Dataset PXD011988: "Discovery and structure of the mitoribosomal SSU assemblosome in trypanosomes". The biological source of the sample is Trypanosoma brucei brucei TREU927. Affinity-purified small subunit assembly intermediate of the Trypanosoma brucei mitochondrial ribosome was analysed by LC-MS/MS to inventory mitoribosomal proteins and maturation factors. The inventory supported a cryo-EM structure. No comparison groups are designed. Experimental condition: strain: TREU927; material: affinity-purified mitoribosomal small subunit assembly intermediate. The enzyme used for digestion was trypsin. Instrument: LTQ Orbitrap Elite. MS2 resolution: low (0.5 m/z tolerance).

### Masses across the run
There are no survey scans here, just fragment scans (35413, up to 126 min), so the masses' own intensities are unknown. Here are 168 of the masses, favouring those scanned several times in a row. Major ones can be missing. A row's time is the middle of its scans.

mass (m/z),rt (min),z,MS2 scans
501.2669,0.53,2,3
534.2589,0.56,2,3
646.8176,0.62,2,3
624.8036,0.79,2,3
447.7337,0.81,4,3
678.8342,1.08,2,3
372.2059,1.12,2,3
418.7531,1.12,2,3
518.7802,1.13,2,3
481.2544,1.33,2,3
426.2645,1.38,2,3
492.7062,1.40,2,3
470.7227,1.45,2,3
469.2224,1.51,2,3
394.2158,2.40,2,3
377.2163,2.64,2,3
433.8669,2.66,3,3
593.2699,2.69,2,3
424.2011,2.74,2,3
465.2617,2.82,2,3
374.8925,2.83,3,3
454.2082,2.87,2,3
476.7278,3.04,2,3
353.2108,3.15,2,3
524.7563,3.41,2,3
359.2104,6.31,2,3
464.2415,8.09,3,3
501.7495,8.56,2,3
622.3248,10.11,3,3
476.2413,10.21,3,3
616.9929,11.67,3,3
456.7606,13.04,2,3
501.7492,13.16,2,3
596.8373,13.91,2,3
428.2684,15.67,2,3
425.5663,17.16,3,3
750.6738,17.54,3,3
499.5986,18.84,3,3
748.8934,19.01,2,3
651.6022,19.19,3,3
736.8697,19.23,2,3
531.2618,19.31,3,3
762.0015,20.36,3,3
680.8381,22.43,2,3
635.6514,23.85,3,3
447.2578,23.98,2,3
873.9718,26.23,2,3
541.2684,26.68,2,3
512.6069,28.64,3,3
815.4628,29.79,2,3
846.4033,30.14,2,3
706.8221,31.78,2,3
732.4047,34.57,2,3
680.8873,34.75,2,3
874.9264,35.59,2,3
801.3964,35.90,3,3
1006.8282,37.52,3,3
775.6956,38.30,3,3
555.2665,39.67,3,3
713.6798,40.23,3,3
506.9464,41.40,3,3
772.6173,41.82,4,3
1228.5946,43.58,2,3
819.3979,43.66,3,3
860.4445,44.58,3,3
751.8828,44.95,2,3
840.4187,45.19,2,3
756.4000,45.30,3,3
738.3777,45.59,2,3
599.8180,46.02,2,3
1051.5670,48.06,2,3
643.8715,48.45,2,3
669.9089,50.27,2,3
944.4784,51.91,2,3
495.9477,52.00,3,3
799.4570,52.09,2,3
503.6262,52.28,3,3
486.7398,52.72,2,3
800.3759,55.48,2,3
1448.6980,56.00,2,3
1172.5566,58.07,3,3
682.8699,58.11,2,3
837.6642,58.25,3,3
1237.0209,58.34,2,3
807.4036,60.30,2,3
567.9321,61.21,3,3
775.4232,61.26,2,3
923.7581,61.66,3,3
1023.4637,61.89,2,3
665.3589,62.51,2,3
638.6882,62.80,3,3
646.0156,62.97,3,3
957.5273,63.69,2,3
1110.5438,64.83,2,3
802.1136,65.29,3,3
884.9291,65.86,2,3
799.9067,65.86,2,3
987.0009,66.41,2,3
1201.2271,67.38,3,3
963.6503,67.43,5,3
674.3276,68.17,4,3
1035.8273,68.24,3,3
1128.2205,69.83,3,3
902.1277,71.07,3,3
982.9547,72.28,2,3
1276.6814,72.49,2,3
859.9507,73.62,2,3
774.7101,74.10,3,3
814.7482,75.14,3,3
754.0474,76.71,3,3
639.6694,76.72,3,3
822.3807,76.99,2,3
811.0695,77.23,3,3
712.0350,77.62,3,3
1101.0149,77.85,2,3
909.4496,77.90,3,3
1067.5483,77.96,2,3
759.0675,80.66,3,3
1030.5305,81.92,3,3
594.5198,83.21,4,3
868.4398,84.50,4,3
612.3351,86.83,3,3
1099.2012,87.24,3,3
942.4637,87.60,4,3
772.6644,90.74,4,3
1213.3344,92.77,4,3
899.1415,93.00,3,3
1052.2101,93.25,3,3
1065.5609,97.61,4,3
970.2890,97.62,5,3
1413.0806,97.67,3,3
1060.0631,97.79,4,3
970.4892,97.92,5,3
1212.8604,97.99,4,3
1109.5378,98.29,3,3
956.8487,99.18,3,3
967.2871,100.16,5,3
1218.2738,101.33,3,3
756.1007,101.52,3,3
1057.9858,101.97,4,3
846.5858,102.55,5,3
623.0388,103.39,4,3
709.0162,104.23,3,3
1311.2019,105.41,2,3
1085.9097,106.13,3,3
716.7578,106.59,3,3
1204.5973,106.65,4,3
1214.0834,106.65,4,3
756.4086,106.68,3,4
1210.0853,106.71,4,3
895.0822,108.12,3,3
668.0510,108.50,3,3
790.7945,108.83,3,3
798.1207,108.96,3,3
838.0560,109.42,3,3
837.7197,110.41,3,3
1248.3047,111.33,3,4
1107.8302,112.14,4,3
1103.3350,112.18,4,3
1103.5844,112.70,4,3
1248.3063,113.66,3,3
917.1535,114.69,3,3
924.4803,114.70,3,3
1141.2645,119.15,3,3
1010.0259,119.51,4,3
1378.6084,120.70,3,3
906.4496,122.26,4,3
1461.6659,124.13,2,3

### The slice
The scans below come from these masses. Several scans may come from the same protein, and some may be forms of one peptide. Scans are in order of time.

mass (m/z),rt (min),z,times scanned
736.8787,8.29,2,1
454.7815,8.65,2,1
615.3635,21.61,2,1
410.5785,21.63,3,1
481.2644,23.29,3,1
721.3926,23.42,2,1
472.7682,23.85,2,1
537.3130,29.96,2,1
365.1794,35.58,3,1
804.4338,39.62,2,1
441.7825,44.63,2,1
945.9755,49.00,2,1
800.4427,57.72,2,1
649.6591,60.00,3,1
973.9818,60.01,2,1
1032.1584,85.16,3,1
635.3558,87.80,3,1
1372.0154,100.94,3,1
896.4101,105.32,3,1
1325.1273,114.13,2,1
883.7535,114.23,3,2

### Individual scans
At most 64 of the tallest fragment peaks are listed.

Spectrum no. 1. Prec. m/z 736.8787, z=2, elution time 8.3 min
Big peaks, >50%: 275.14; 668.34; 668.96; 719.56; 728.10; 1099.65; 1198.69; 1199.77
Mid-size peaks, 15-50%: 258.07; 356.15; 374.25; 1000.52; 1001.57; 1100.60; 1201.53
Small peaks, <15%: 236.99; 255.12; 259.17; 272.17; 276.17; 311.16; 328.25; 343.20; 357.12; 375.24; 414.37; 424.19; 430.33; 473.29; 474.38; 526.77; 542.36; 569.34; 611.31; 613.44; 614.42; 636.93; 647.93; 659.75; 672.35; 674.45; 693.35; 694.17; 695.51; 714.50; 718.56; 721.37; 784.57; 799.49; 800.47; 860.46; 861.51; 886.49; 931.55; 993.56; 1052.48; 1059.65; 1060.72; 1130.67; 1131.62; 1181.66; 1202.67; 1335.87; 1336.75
ID: HHVVNSWAQAAPR
ID confidence: 0.99
Other possibilities: none close
Interpreted peaks:
- y12++, 668.34
- y11, 1198.69
- y10, 1099.65
- precursor-H2O++, 728.10
- b2, 275.14
- y11 iso1, 1199.77
- b3-H2O, 356.15
- y9, 1000.52
- y10 iso1, 1100.60
- y9 iso1, 1001.57
- b3, 374.25
- b11, 1201.53
- y6, 613.44
- y8, 886.49
- y7, 799.49
- y2, 272.17
- b3-H2O iso1, 357.12
- y5, 542.36
- b4, 473.29
- y4, 414.37
- b10, 1130.67
- y12, 1335.87
- b7, 860.46
- y3, 343.20
- y12 iso1, 1336.75
- b8, 931.55
- b11 iso1, 1202.67
- b6, 674.45
- b5-H2O, 569.34
- b3 iso1, 375.24
- y7 iso1, 800.47
- b9, 1059.65
- y11-NH3, 1181.66
- y2-NH3, 255.12
- b7 iso1, 861.51

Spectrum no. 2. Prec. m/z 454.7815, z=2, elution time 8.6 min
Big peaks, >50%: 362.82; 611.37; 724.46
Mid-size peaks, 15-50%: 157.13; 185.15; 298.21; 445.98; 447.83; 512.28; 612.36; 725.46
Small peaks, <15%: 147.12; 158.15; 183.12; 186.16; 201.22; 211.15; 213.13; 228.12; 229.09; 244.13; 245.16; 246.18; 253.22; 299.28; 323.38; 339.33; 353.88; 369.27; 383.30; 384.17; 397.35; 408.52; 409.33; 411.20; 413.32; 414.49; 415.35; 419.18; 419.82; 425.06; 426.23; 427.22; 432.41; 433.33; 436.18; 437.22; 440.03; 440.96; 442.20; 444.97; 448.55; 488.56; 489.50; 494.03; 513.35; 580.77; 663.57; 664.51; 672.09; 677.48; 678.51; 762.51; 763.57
ID: ALLVEHVK
ID confidence: 0.99
Other possibilities: none close
Interpreted peaks:
- y6++, 362.82
- y6, 724.46
- y5, 611.37
- b2, 185.15
- a2, 157.13
- y4, 512.28
- y6 iso1, 725.46
- b3, 298.21
- precursor-H2O++, 445.98
- y5 iso1, 612.36
- y7++, 419.18
- b7, 762.51
- y2, 246.18
- a4, 369.27
- y3, 383.30
- y1, 147.12
- b4, 397.35
- y4 iso1, 513.35
- b7 iso1, 763.57

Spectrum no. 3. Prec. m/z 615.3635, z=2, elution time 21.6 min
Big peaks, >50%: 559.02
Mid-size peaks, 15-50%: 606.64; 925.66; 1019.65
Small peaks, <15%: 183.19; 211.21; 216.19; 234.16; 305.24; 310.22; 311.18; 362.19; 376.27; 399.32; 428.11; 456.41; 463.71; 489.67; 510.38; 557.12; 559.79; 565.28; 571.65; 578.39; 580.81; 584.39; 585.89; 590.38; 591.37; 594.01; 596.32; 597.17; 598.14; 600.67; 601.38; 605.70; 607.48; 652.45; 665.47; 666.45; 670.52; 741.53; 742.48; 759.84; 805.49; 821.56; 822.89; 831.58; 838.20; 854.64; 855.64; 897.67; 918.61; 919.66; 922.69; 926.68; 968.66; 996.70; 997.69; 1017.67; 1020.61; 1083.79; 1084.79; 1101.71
ID: RLEGLTALAASK
ID confidence: 0.99
Other possibilities: none close
Interpreted peaks:
- precursor-H2O++, 606.64
- b9, 925.66
- b10, 996.70
- b7, 741.53
- b8, 854.64
- b11, 1083.79
- y2, 234.16
- b8 iso1, 855.64
- b10 iso1, 997.69
- y3, 305.24
- b7 iso1, 742.48
- b11 iso1, 1084.79
- b9 iso1, 926.68
- y9, 831.58
- y2-H2O, 216.19
- y4, 376.27
- b6-H2O, 652.45
- a10, 968.66
- b3, 399.32
- b6, 670.52

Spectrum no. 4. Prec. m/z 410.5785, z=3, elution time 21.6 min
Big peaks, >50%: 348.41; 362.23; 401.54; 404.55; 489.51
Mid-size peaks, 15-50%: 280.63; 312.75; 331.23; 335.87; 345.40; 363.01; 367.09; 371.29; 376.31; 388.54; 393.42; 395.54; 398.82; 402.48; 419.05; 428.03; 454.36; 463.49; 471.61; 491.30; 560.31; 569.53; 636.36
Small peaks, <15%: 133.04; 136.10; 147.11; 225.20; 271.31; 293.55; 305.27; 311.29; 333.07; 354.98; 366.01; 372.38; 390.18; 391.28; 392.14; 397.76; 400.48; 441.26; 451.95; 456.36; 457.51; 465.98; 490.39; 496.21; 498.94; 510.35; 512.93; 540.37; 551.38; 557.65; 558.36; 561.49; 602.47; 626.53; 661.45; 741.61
The same neutral mass as scan 3, at another charge and at about the same time. Shared peaks include scan 3's b7, y3 and y4.
ID: RLEGLTALAASK
ID confidence: 0.99
Other possibilities: none close
Interpreted peaks:
- y5, 489.51
- b6++, 335.87
- b7++ or a3, 371.29
- y4, 376.31
- b8++, 428.03
- b9++, 463.49
- y7++, 331.23
- b5, 569.53
- y6, 560.31
- y3, 305.27
- b7, 741.61
- y5 iso1, 490.39
- b10++, 498.94
- b4, 456.36
- y7, 661.45
- b5-H2O, 551.38
- y1, 147.11

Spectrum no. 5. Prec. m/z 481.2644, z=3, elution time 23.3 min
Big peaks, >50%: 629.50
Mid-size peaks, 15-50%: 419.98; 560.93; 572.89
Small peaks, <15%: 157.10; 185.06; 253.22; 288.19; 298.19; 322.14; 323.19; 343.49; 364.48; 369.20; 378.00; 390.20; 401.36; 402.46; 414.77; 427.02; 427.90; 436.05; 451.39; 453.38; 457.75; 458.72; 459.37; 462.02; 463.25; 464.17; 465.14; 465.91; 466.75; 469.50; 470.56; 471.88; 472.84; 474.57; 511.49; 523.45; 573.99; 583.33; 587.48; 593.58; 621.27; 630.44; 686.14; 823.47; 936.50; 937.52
Against scan 2, the neutral mass is about 533.22 Da heavier. Shared peaks include scan 2's b2 and b3. Moved by the same mass, divided by the ion's charge: that scan's y6++ to 629.50 (y10++ here), y7++ to 686.14 (y11++ here).
ID: ALLVEHVKDDFR
ID confidence: 0.99
Other possibilities: none close
Interpreted peaks:
- y10++, 629.50
- y9++, 572.89
- y10+++ or y3-NH3, 419.98
- b10++, 560.93
- y2, 322.14
- b2, 185.06
- a2 or y1-H2O, 157.10
- y11+++, 457.75
- y8++, 523.45
- b3, 298.19
- y11++, 686.14

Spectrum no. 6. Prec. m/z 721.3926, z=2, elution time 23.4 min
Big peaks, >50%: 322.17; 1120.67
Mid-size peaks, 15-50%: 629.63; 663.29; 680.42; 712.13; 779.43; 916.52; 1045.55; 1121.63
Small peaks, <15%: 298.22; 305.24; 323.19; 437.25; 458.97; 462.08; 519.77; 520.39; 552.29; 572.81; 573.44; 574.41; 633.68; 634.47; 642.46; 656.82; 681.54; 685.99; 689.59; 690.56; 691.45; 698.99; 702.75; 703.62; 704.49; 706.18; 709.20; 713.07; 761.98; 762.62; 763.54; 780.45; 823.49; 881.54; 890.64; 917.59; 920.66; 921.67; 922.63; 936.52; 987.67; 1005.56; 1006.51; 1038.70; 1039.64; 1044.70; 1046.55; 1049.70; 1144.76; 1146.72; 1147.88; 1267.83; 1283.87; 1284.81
The same neutral mass as scan 5, in a different charge state and at about the same time. The peaks in common include scan 5's b3, y2, y9++, y10++ and y11++.
ID: ALLVEHVKDDFR
ID confidence: 0.99
Other possibilities: none close
Interpreted peaks:
- y2, 322.17
- b10, 1120.67
- precursor-H2O++, 712.13
- b10 iso1, 1121.63
- y7, 916.52
- y5, 680.42
- b6 or y5-NH3, 663.29
- y10++, 629.63
- y8, 1045.55
- y6, 779.43
- y7 iso1, 917.59
- y4, 552.29
- b7, 762.62
- y3, 437.25
- b9, 1005.56
- y8 iso1, 1046.55
- y9++, 572.81
- y11++, 685.99
- y9, 1144.76
- y5 iso1, 681.54
- y7++, 458.97
- b7 iso1, 763.54
- b8, 890.64
- b9 iso1, 1006.51
- b3, 298.22
- b9-H2O, 987.67
- y6 iso1, 780.45
- y2-NH3, 305.24
- b11, 1267.83

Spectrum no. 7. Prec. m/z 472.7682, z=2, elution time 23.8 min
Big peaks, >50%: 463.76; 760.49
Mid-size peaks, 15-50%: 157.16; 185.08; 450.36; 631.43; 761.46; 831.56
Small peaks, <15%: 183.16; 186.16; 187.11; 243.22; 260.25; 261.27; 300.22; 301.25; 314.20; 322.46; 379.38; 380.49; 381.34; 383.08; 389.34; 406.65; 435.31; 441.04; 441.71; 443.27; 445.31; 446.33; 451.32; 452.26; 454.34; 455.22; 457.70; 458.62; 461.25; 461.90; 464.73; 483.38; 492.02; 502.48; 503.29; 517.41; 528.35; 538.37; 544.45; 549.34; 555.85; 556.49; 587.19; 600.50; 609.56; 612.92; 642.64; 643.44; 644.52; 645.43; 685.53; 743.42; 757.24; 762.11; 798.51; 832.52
ID: LAEELELK
ID confidence: 0.99
Other possibilities: none close
Interpreted peaks:
- y6, 760.49
- precursor-H2O++, 463.76
- b2, 185.08
- y6 iso1, 761.46
- a2, 157.16
- y7, 831.56
- y5, 631.43
- y2, 260.25
- y4, 502.48
- b3, 314.20
- y7 iso1, 832.52
- y3, 389.34
- b6, 685.53
- b7, 798.51
- b4, 443.27
- a5, 528.35
- b5, 556.49
- b5-H2O, 538.37
- y6-NH3, 743.42

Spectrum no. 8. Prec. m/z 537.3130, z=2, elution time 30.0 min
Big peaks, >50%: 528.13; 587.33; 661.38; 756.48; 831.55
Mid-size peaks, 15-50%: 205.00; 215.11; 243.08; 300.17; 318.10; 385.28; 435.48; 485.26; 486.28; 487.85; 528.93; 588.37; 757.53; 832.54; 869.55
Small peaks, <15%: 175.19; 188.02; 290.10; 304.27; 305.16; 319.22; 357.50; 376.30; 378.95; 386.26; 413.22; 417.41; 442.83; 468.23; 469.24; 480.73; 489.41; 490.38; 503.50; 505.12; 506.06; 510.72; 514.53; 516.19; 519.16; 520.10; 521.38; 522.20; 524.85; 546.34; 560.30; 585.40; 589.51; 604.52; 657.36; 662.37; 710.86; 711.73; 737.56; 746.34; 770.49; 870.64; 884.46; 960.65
Against scan 3, this peptide measures about 156.10 Da lighter. Recurring here: that scan's y3, y4 and y9. Moved by the same mass: that scan's b3 to 243.08 (b2 here), b7 to 585.40 (b6 here).
ID: LEGLTALAASK
ID confidence: 0.99
Other possibilities: none close
Interpreted peaks:
- y9, 831.55
- precursor-H2O++, 528.13
- y7, 661.38
- b2, 243.08
- y9 iso1, 832.54
- a2, 215.11
- a4, 385.28
- b3, 300.17
- y6, 560.30
- b4, 413.22
- y7 iso1, 662.37
- y5, 489.41
- y10++, 480.73
- y10, 960.65
- b6, 585.40
- y3, 305.16
- y4, 376.30

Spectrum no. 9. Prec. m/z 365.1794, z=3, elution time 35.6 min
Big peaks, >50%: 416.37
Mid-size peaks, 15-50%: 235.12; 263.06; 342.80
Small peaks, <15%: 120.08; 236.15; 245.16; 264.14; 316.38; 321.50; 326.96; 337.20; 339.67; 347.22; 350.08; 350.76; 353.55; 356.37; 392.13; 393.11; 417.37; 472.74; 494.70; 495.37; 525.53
ID: DFFC[+57.0215]VIHR
ID confidence: 0.90
Other possibilities: none close
Interpreted peaks:
- y6++, 416.37
- y5++, 342.80
- a2, 235.12
- b2, 263.06

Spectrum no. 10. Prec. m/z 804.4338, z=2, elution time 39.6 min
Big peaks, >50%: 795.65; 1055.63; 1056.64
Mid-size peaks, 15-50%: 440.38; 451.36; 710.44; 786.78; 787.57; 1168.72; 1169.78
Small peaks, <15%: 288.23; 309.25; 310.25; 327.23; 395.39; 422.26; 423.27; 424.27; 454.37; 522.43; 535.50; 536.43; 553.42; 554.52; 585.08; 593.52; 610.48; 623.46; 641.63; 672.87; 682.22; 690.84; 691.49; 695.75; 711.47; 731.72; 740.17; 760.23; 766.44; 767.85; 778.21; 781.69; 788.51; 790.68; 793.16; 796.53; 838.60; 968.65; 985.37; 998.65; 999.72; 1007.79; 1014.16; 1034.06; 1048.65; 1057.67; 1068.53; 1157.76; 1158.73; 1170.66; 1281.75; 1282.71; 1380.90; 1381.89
ID: QVVIIGC[+57.0215]QSTAYLR
ID confidence: 0.99
Other possibilities: none close
Interpreted peaks:
- y9, 1055.63
- precursor-H2O++, 795.65
- y9 iso1, 1056.64
- y10, 1168.72
- y10 iso1, 1169.78
- y6, 710.44
- b4, 440.38
- y3, 451.36
- b4-NH3, 423.27
- b5, 553.42
- y8, 998.65
- y11, 1281.75
- y10++, 585.08
- y11 iso1, 1282.71
- y7, 838.60
- y12, 1380.90
- y12 iso1, 1381.89
- y11++, 641.63
- b3, 327.23
- y4, 522.43
- b5-NH3, 536.43
- b11, 1157.76
- b5-H2O, 535.50
- y8 iso1, 999.72
- b6-NH3, 593.52
- y5, 623.46
- b3-H2O, 309.25
- b9-NH3, 968.65
- y2, 288.23
- b5 iso1, 554.52
- b6, 610.48
- b11 iso1, 1158.73
- y6 iso1, 711.47
- b4-NH3 iso1, 424.27

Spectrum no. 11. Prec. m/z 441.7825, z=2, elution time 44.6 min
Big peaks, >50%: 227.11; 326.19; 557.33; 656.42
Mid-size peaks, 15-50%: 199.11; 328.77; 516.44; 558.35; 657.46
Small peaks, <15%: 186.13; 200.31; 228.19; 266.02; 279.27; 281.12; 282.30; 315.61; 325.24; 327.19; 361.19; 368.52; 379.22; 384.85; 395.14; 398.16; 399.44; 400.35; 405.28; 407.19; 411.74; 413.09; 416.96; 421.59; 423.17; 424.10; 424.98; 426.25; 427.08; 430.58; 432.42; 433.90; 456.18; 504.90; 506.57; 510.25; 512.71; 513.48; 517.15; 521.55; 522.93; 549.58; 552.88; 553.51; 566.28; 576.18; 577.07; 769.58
ID: LIVPWVR
ID confidence: 0.85
Other possibilities: other (0.15)
Interpreted peaks:
- y4, 557.33
- b2, 227.11
- y5, 656.42
- b3, 326.19
- a2, 199.11
- y5++, 328.77
- y5 iso1, 657.46
- y4 iso1, 558.35
- precursor-H2O++, 432.42
- y4++, 279.27
- b4, 423.17

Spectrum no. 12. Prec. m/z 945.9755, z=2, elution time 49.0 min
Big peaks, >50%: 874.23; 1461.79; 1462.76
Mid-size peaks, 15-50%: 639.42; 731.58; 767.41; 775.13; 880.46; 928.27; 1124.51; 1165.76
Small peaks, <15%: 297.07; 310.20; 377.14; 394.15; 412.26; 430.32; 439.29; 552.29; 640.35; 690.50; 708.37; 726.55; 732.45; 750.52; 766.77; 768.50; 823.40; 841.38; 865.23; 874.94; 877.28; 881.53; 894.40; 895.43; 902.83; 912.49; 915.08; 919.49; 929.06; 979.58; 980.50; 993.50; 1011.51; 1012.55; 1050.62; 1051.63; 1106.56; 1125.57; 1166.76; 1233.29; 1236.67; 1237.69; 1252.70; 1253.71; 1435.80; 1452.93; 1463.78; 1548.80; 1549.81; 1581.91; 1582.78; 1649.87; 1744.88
ID: SGPTSPQADAVIQSLEYK
ID confidence: 0.99
Other possibilities: none close
Interpreted peaks:
- y13, 1461.79
- y13 iso1, 1462.76
- y16++, 874.23
- y13++, 731.58
- y7, 880.46
- y6, 767.41
- y10, 1165.76
- y14++, 775.13
- y5, 639.42
- b12, 1124.51
- b5-H2O, 412.26
- y9, 1050.62
- y16-H2O++, 865.23
- y7 iso1, 881.53
- y11, 1236.67
- y14, 1548.80
- y6 iso1, 768.50
- b11, 1011.51
- b11-H2O, 993.50
- y10 iso1, 1166.76
- y9 iso1, 1051.63
- y11 iso1, 1237.69
- y2, 310.20
- b12-H2O, 1106.56
- y8, 979.58
- b8-H2O, 708.37
- y3, 439.29
- y14 iso1, 1549.81
- b5, 430.32
- b9, 841.38
- b12 iso1, 1125.57
- b11 iso1, 1012.55
- y5 iso1, 640.35
- b13, 1252.70
- b9-H2O, 823.40
- y6-NH3, 750.52
- b10-H2O, 894.40
- y8 iso1, 980.50
- b13 iso1, 1253.71
- b10, 912.49
- y15, 1649.87
- b15-NH3, 1435.80
- b15, 1452.93
- b17, 1744.88
- y4, 552.29
- b16 iso1, 1582.78
- b16, 1581.91

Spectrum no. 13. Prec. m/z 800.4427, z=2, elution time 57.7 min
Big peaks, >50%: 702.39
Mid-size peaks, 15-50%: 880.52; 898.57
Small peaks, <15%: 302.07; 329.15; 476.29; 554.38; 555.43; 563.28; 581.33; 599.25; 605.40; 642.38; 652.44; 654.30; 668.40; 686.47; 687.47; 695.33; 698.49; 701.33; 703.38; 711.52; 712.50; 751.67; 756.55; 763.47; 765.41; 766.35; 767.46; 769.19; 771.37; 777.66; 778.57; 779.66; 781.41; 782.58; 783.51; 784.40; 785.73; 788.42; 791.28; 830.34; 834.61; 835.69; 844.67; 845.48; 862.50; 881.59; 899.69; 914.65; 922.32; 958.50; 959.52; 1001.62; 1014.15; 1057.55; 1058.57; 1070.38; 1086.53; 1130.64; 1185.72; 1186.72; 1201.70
ID: LLTAAESLVPEFGPR
ID confidence: 0.99
Other possibilities: none close
Interpreted peaks:
- y6, 702.39
- b9, 898.57
- b9-H2O, 880.52
- b8-H2O, 781.41
- y4, 476.29
- b9 iso1, 899.69
- y9, 1001.62
- y8, 914.65
- y6 iso1, 703.38
- b7-H2O, 668.40
- y3, 329.15
- y10, 1130.64
- b7, 686.47
- b6-H2O, 581.33
- y11, 1201.70
- b9-H2O iso1, 881.59
- y5, 605.40

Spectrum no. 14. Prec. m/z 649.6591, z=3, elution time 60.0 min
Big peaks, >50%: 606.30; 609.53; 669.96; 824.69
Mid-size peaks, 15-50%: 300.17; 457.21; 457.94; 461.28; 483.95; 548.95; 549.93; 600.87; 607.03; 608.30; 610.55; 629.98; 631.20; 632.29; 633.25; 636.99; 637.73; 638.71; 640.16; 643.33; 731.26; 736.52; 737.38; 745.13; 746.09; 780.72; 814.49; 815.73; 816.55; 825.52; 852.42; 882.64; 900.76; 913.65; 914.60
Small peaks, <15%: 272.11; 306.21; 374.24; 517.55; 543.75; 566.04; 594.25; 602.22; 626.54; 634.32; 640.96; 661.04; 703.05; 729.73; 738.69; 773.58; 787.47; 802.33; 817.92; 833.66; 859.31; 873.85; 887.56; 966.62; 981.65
ID: WLPLVSEGVNDEFSAQR
ID confidence: 0.99
Other possibilities: none close
Interpreted peaks:
- y15++, 824.69
- y12++, 669.96
- b5, 609.53
- b11++, 606.30
- y5, 608.30
- y4, 461.28
- b5 iso1, 610.55
- y8++, 483.95
- b8, 882.64
- y7, 852.42
- b2, 300.17
- b9, 981.65
- y11++, 626.54
- y3, 374.24
- y8, 966.62
- b14++, 787.47

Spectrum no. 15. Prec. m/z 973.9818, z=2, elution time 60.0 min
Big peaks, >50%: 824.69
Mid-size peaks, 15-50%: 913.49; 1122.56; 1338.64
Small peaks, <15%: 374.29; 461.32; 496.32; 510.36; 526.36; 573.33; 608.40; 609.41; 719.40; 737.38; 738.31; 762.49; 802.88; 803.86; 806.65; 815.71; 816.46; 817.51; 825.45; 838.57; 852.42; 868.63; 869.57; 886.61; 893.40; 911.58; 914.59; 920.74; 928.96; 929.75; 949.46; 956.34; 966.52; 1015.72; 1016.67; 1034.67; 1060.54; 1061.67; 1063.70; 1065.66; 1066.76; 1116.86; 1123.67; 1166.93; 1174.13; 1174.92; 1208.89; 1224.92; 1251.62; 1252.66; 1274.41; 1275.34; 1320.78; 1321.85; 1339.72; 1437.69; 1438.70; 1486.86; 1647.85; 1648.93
The same neutral mass as scan 14, at another charge and at about the same time. The peaks in common include scan 14's b5, y3, y4, y5, y7, y8 and y15++.
ID: WLPLVSEGVNDEFSAQR
ID confidence: 0.99
Other possibilities: none close
Interpreted peaks:
- y15++, 824.69
- y12, 1338.64
- y10, 1122.56
- b12, 1339.72
- b7, 825.45
- y11, 1251.62
- y10 iso1, 1123.67
- b5, 609.41
- y4, 461.32
- y6, 737.38
- y5, 608.40
- y7, 852.42
- y8-NH3, 949.46
- y15, 1647.85
- y13, 1437.69
- y11 iso1, 1252.66
- y8, 966.52
- y6 iso1, 738.31
- b13, 1486.86
- y13 iso1, 1438.70
- b4, 510.36
- y3, 374.29
- y15 iso1, 1648.93
- y9, 1065.66

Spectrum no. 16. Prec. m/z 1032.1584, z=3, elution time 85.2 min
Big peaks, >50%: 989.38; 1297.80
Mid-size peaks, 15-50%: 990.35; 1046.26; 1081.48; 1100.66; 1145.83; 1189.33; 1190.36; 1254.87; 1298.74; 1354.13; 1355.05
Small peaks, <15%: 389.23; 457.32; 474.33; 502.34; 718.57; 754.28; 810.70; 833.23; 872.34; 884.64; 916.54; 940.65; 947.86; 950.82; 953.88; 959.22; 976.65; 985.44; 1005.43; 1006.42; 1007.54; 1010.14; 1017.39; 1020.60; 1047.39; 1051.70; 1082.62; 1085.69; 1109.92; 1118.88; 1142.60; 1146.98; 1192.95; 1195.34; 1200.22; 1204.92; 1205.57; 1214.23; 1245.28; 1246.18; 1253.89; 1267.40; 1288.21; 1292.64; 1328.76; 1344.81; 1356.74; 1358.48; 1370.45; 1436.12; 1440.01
ID: FAGLLSESEALPLFNFSSHYVTSC[+57.0215]FDR
ID confidence: 0.99
Other possibilities: none close
Interpreted peaks:
- y16++, 989.38
- y18++, 1081.48
- y20++, 1189.33
- y19++, 1145.83
- b11-H2O, 1100.66
- y21++, 1253.89
- y15++ or y24+++, 940.65
- b10, 1005.43
- y11, 1358.48
- y13++, 810.70
- b4, 389.23
- b5, 502.34
- b9-H2O, 916.54
- b13, 1328.76
- b7, 718.57
- a5, 474.33
- y23-H2O++, 1344.81
- y22-H2O++, 1288.21

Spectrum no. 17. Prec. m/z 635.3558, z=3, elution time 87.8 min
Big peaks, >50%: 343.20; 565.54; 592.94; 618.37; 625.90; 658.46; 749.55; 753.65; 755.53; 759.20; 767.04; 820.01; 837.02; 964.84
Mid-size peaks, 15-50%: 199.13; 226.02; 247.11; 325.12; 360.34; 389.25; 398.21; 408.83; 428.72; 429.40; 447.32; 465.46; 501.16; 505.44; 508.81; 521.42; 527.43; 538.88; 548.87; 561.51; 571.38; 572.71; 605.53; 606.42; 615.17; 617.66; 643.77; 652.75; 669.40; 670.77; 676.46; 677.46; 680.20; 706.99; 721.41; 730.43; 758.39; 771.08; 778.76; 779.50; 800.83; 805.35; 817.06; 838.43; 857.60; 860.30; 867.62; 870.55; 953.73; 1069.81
ID: unassigned

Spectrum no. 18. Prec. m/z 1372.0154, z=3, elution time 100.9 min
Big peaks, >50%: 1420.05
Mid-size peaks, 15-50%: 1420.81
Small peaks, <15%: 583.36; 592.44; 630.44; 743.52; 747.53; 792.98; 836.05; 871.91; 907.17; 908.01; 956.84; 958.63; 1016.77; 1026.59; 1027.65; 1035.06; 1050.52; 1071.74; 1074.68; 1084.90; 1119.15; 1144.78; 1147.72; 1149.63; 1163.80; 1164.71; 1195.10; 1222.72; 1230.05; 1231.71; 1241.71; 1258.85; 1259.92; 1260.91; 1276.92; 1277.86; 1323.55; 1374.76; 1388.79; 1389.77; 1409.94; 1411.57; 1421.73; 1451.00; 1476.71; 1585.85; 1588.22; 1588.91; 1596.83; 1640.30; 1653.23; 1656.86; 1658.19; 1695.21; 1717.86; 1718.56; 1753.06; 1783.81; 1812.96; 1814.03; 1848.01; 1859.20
ID: SDAFFLLQQLLPPSVADTC[+57.0215]VVPMPVPFWSEQSSHQR
ID confidence: 0.90
Other possibilities: none close
Interpreted peaks:
- y25++, 1420.05
- b11, 1276.92
- y26++, 1476.71
- y15++, 907.17
- y15, 1812.96
- y21++, 1230.05
- y15 iso1, 1814.03
- y11, 1388.79
- b10, 1163.80
- y16++, 956.84
- b11-NH3, 1259.92
- y28++, 1596.83
- b11 iso1, 1277.86
- y11 iso1, 1389.77
- y13++, 792.98
- b11-H2O, 1258.85
- b10 iso1, 1164.71
- y9, 1144.78
- b9, 1050.52
- y8, 958.63
- b11-NH3 iso1, 1260.91

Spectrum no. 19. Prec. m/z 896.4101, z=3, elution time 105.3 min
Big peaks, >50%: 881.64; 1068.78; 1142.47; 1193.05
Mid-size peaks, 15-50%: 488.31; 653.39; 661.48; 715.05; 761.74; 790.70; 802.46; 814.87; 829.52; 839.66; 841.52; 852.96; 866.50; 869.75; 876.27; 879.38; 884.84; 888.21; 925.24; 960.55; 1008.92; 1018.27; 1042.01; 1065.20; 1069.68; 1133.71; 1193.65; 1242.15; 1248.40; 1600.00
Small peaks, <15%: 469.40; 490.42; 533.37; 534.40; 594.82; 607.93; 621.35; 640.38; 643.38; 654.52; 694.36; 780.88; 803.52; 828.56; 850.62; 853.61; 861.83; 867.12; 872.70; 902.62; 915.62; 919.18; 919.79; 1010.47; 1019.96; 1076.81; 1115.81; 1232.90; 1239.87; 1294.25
ID: unknown

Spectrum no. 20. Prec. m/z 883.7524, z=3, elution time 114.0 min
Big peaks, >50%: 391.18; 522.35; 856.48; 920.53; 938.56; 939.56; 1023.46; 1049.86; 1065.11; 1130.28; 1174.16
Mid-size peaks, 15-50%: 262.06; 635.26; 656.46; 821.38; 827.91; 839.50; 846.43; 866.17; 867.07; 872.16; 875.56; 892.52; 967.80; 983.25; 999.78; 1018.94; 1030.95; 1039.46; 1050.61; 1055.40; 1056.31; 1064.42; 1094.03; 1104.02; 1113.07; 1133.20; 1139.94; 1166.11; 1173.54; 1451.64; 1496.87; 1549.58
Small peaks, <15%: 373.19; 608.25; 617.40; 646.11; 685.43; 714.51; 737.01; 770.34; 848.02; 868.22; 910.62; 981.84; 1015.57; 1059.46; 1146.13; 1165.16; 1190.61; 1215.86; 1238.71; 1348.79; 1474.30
ID: GFVTFTDAVPLAEFMMEQLMESR
ID confidence: 0.99
Other possibilities: none close
Interpreted peaks:
- b20++, 1130.28
- y18++, 1049.86
- b9, 938.56
- y8, 1023.46
- b9-H2O, 920.53
- y3, 391.18
- y4, 522.35
- y14++, 856.48
- b19++, 1064.42
- b8, 839.50
- y20++, 1173.54
- y5, 635.26
- b8-H2O, 821.38
- y7, 892.52
- y2, 262.06
- b13, 1348.79
- y3-H2O, 373.19
- y5-H2O, 617.40

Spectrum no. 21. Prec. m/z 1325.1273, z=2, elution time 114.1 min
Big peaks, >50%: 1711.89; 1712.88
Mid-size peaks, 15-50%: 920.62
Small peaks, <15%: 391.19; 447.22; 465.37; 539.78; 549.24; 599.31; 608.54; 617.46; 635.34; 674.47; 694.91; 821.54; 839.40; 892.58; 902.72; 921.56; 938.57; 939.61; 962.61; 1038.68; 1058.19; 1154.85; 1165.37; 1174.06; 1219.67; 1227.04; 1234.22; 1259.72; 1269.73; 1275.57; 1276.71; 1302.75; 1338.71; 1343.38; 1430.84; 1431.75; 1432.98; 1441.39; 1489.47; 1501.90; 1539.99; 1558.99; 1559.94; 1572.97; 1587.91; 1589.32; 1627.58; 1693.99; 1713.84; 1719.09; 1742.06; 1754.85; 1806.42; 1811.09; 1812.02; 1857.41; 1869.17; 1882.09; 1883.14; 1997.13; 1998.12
The same neutral mass as scan 20, at another charge and at about the same time. Shared peaks include scan 20's b8, b9 and y7.
ID: GFVTFTDAVPLAEFMMEQLMESR
ID confidence: 0.90
Other possibilities: none close
Interpreted peaks:
- y14, 1711.89
- y14 iso1, 1712.88
- b9-H2O, 920.62
- b9, 938.57
- b8-H2O, 821.54
- y11, 1430.84
- b9 iso1, 939.61
- y15 iso1, 1812.02
- y16 iso1, 1883.14
- y16, 1882.09
- y9, 1154.85
- y15, 1811.09
- y12, 1501.90
- b9-H2O iso1, 921.56
- y11 iso1, 1431.75
- b12, 1219.67
- y5-H2O, 617.46
- b8, 839.40
- b17-H2O, 1869.17
- y7, 892.58
- y14-H2O, 1693.99

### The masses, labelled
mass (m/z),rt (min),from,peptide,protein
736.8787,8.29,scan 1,HHVVNSWAQAAPR,Tb05.45E22.690
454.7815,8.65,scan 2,ALLVEHVK,Tb05.45E22.690
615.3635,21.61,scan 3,RLEGLTALAASK,Tb05.45E22.690
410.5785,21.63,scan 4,RLEGLTALAASK,Tb05.45E22.690
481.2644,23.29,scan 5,ALLVEHVKDDFR,Tb05.45E22.690
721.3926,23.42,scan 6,ALLVEHVKDDFR,Tb05.45E22.690
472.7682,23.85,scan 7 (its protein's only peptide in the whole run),LAEELELK,FAZ1 (rests on one peptide)
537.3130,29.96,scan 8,LEGLTALAASK,Tb05.45E22.690
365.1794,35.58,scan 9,DFFC[+57.0215]VIHR,Tb05.45E22.690
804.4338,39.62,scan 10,QVVIIGC[+57.0215]QSTAYLR,Tb05.45E22.690
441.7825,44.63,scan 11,LIVPWVR,Tb05.45E22.690
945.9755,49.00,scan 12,SGPTSPQADAVIQSLEYK,Tb05.45E22.690
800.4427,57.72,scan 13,LLTAAESLVPEFGPR,Tb05.45E22.690
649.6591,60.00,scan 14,WLPLVSEGVNDEFSAQR,Tb05.45E22.690
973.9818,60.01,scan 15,WLPLVSEGVNDEFSAQR,Tb05.45E22.690
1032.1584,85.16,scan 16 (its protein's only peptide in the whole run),FAGLLSESEALPLFNFSSHYVTSC[+57.0215]FDR,Tb08.26N11.230 (rests on one peptide)
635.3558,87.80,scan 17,not assigned,-
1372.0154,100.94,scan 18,SDAFFLLQQLLPPSVADTC[+57.0215]VVPMPVPFWSEQSSHQR,Tb05.45E22.690
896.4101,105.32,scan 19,not assigned,-
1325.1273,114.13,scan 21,GFVTFTDAVPLAEFMMEQLMESR,Tb05.45E22.690
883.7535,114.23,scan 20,GFVTFTDAVPLAEFMMEQLMESR,Tb05.45E22.690

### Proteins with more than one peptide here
- Scans 1, 2, 3, 4, 5, 6, 8, 9, 10, 11, 12, 13, 14, 15, 18, 20 and 21: 13 peptides of Uncharacterized protein (Tb05.45E22.690, Q57Z13). These scans cover residues 85-123, 144-158, 164-199, 204-211, 224-253 and 263-309 of its 322 residues.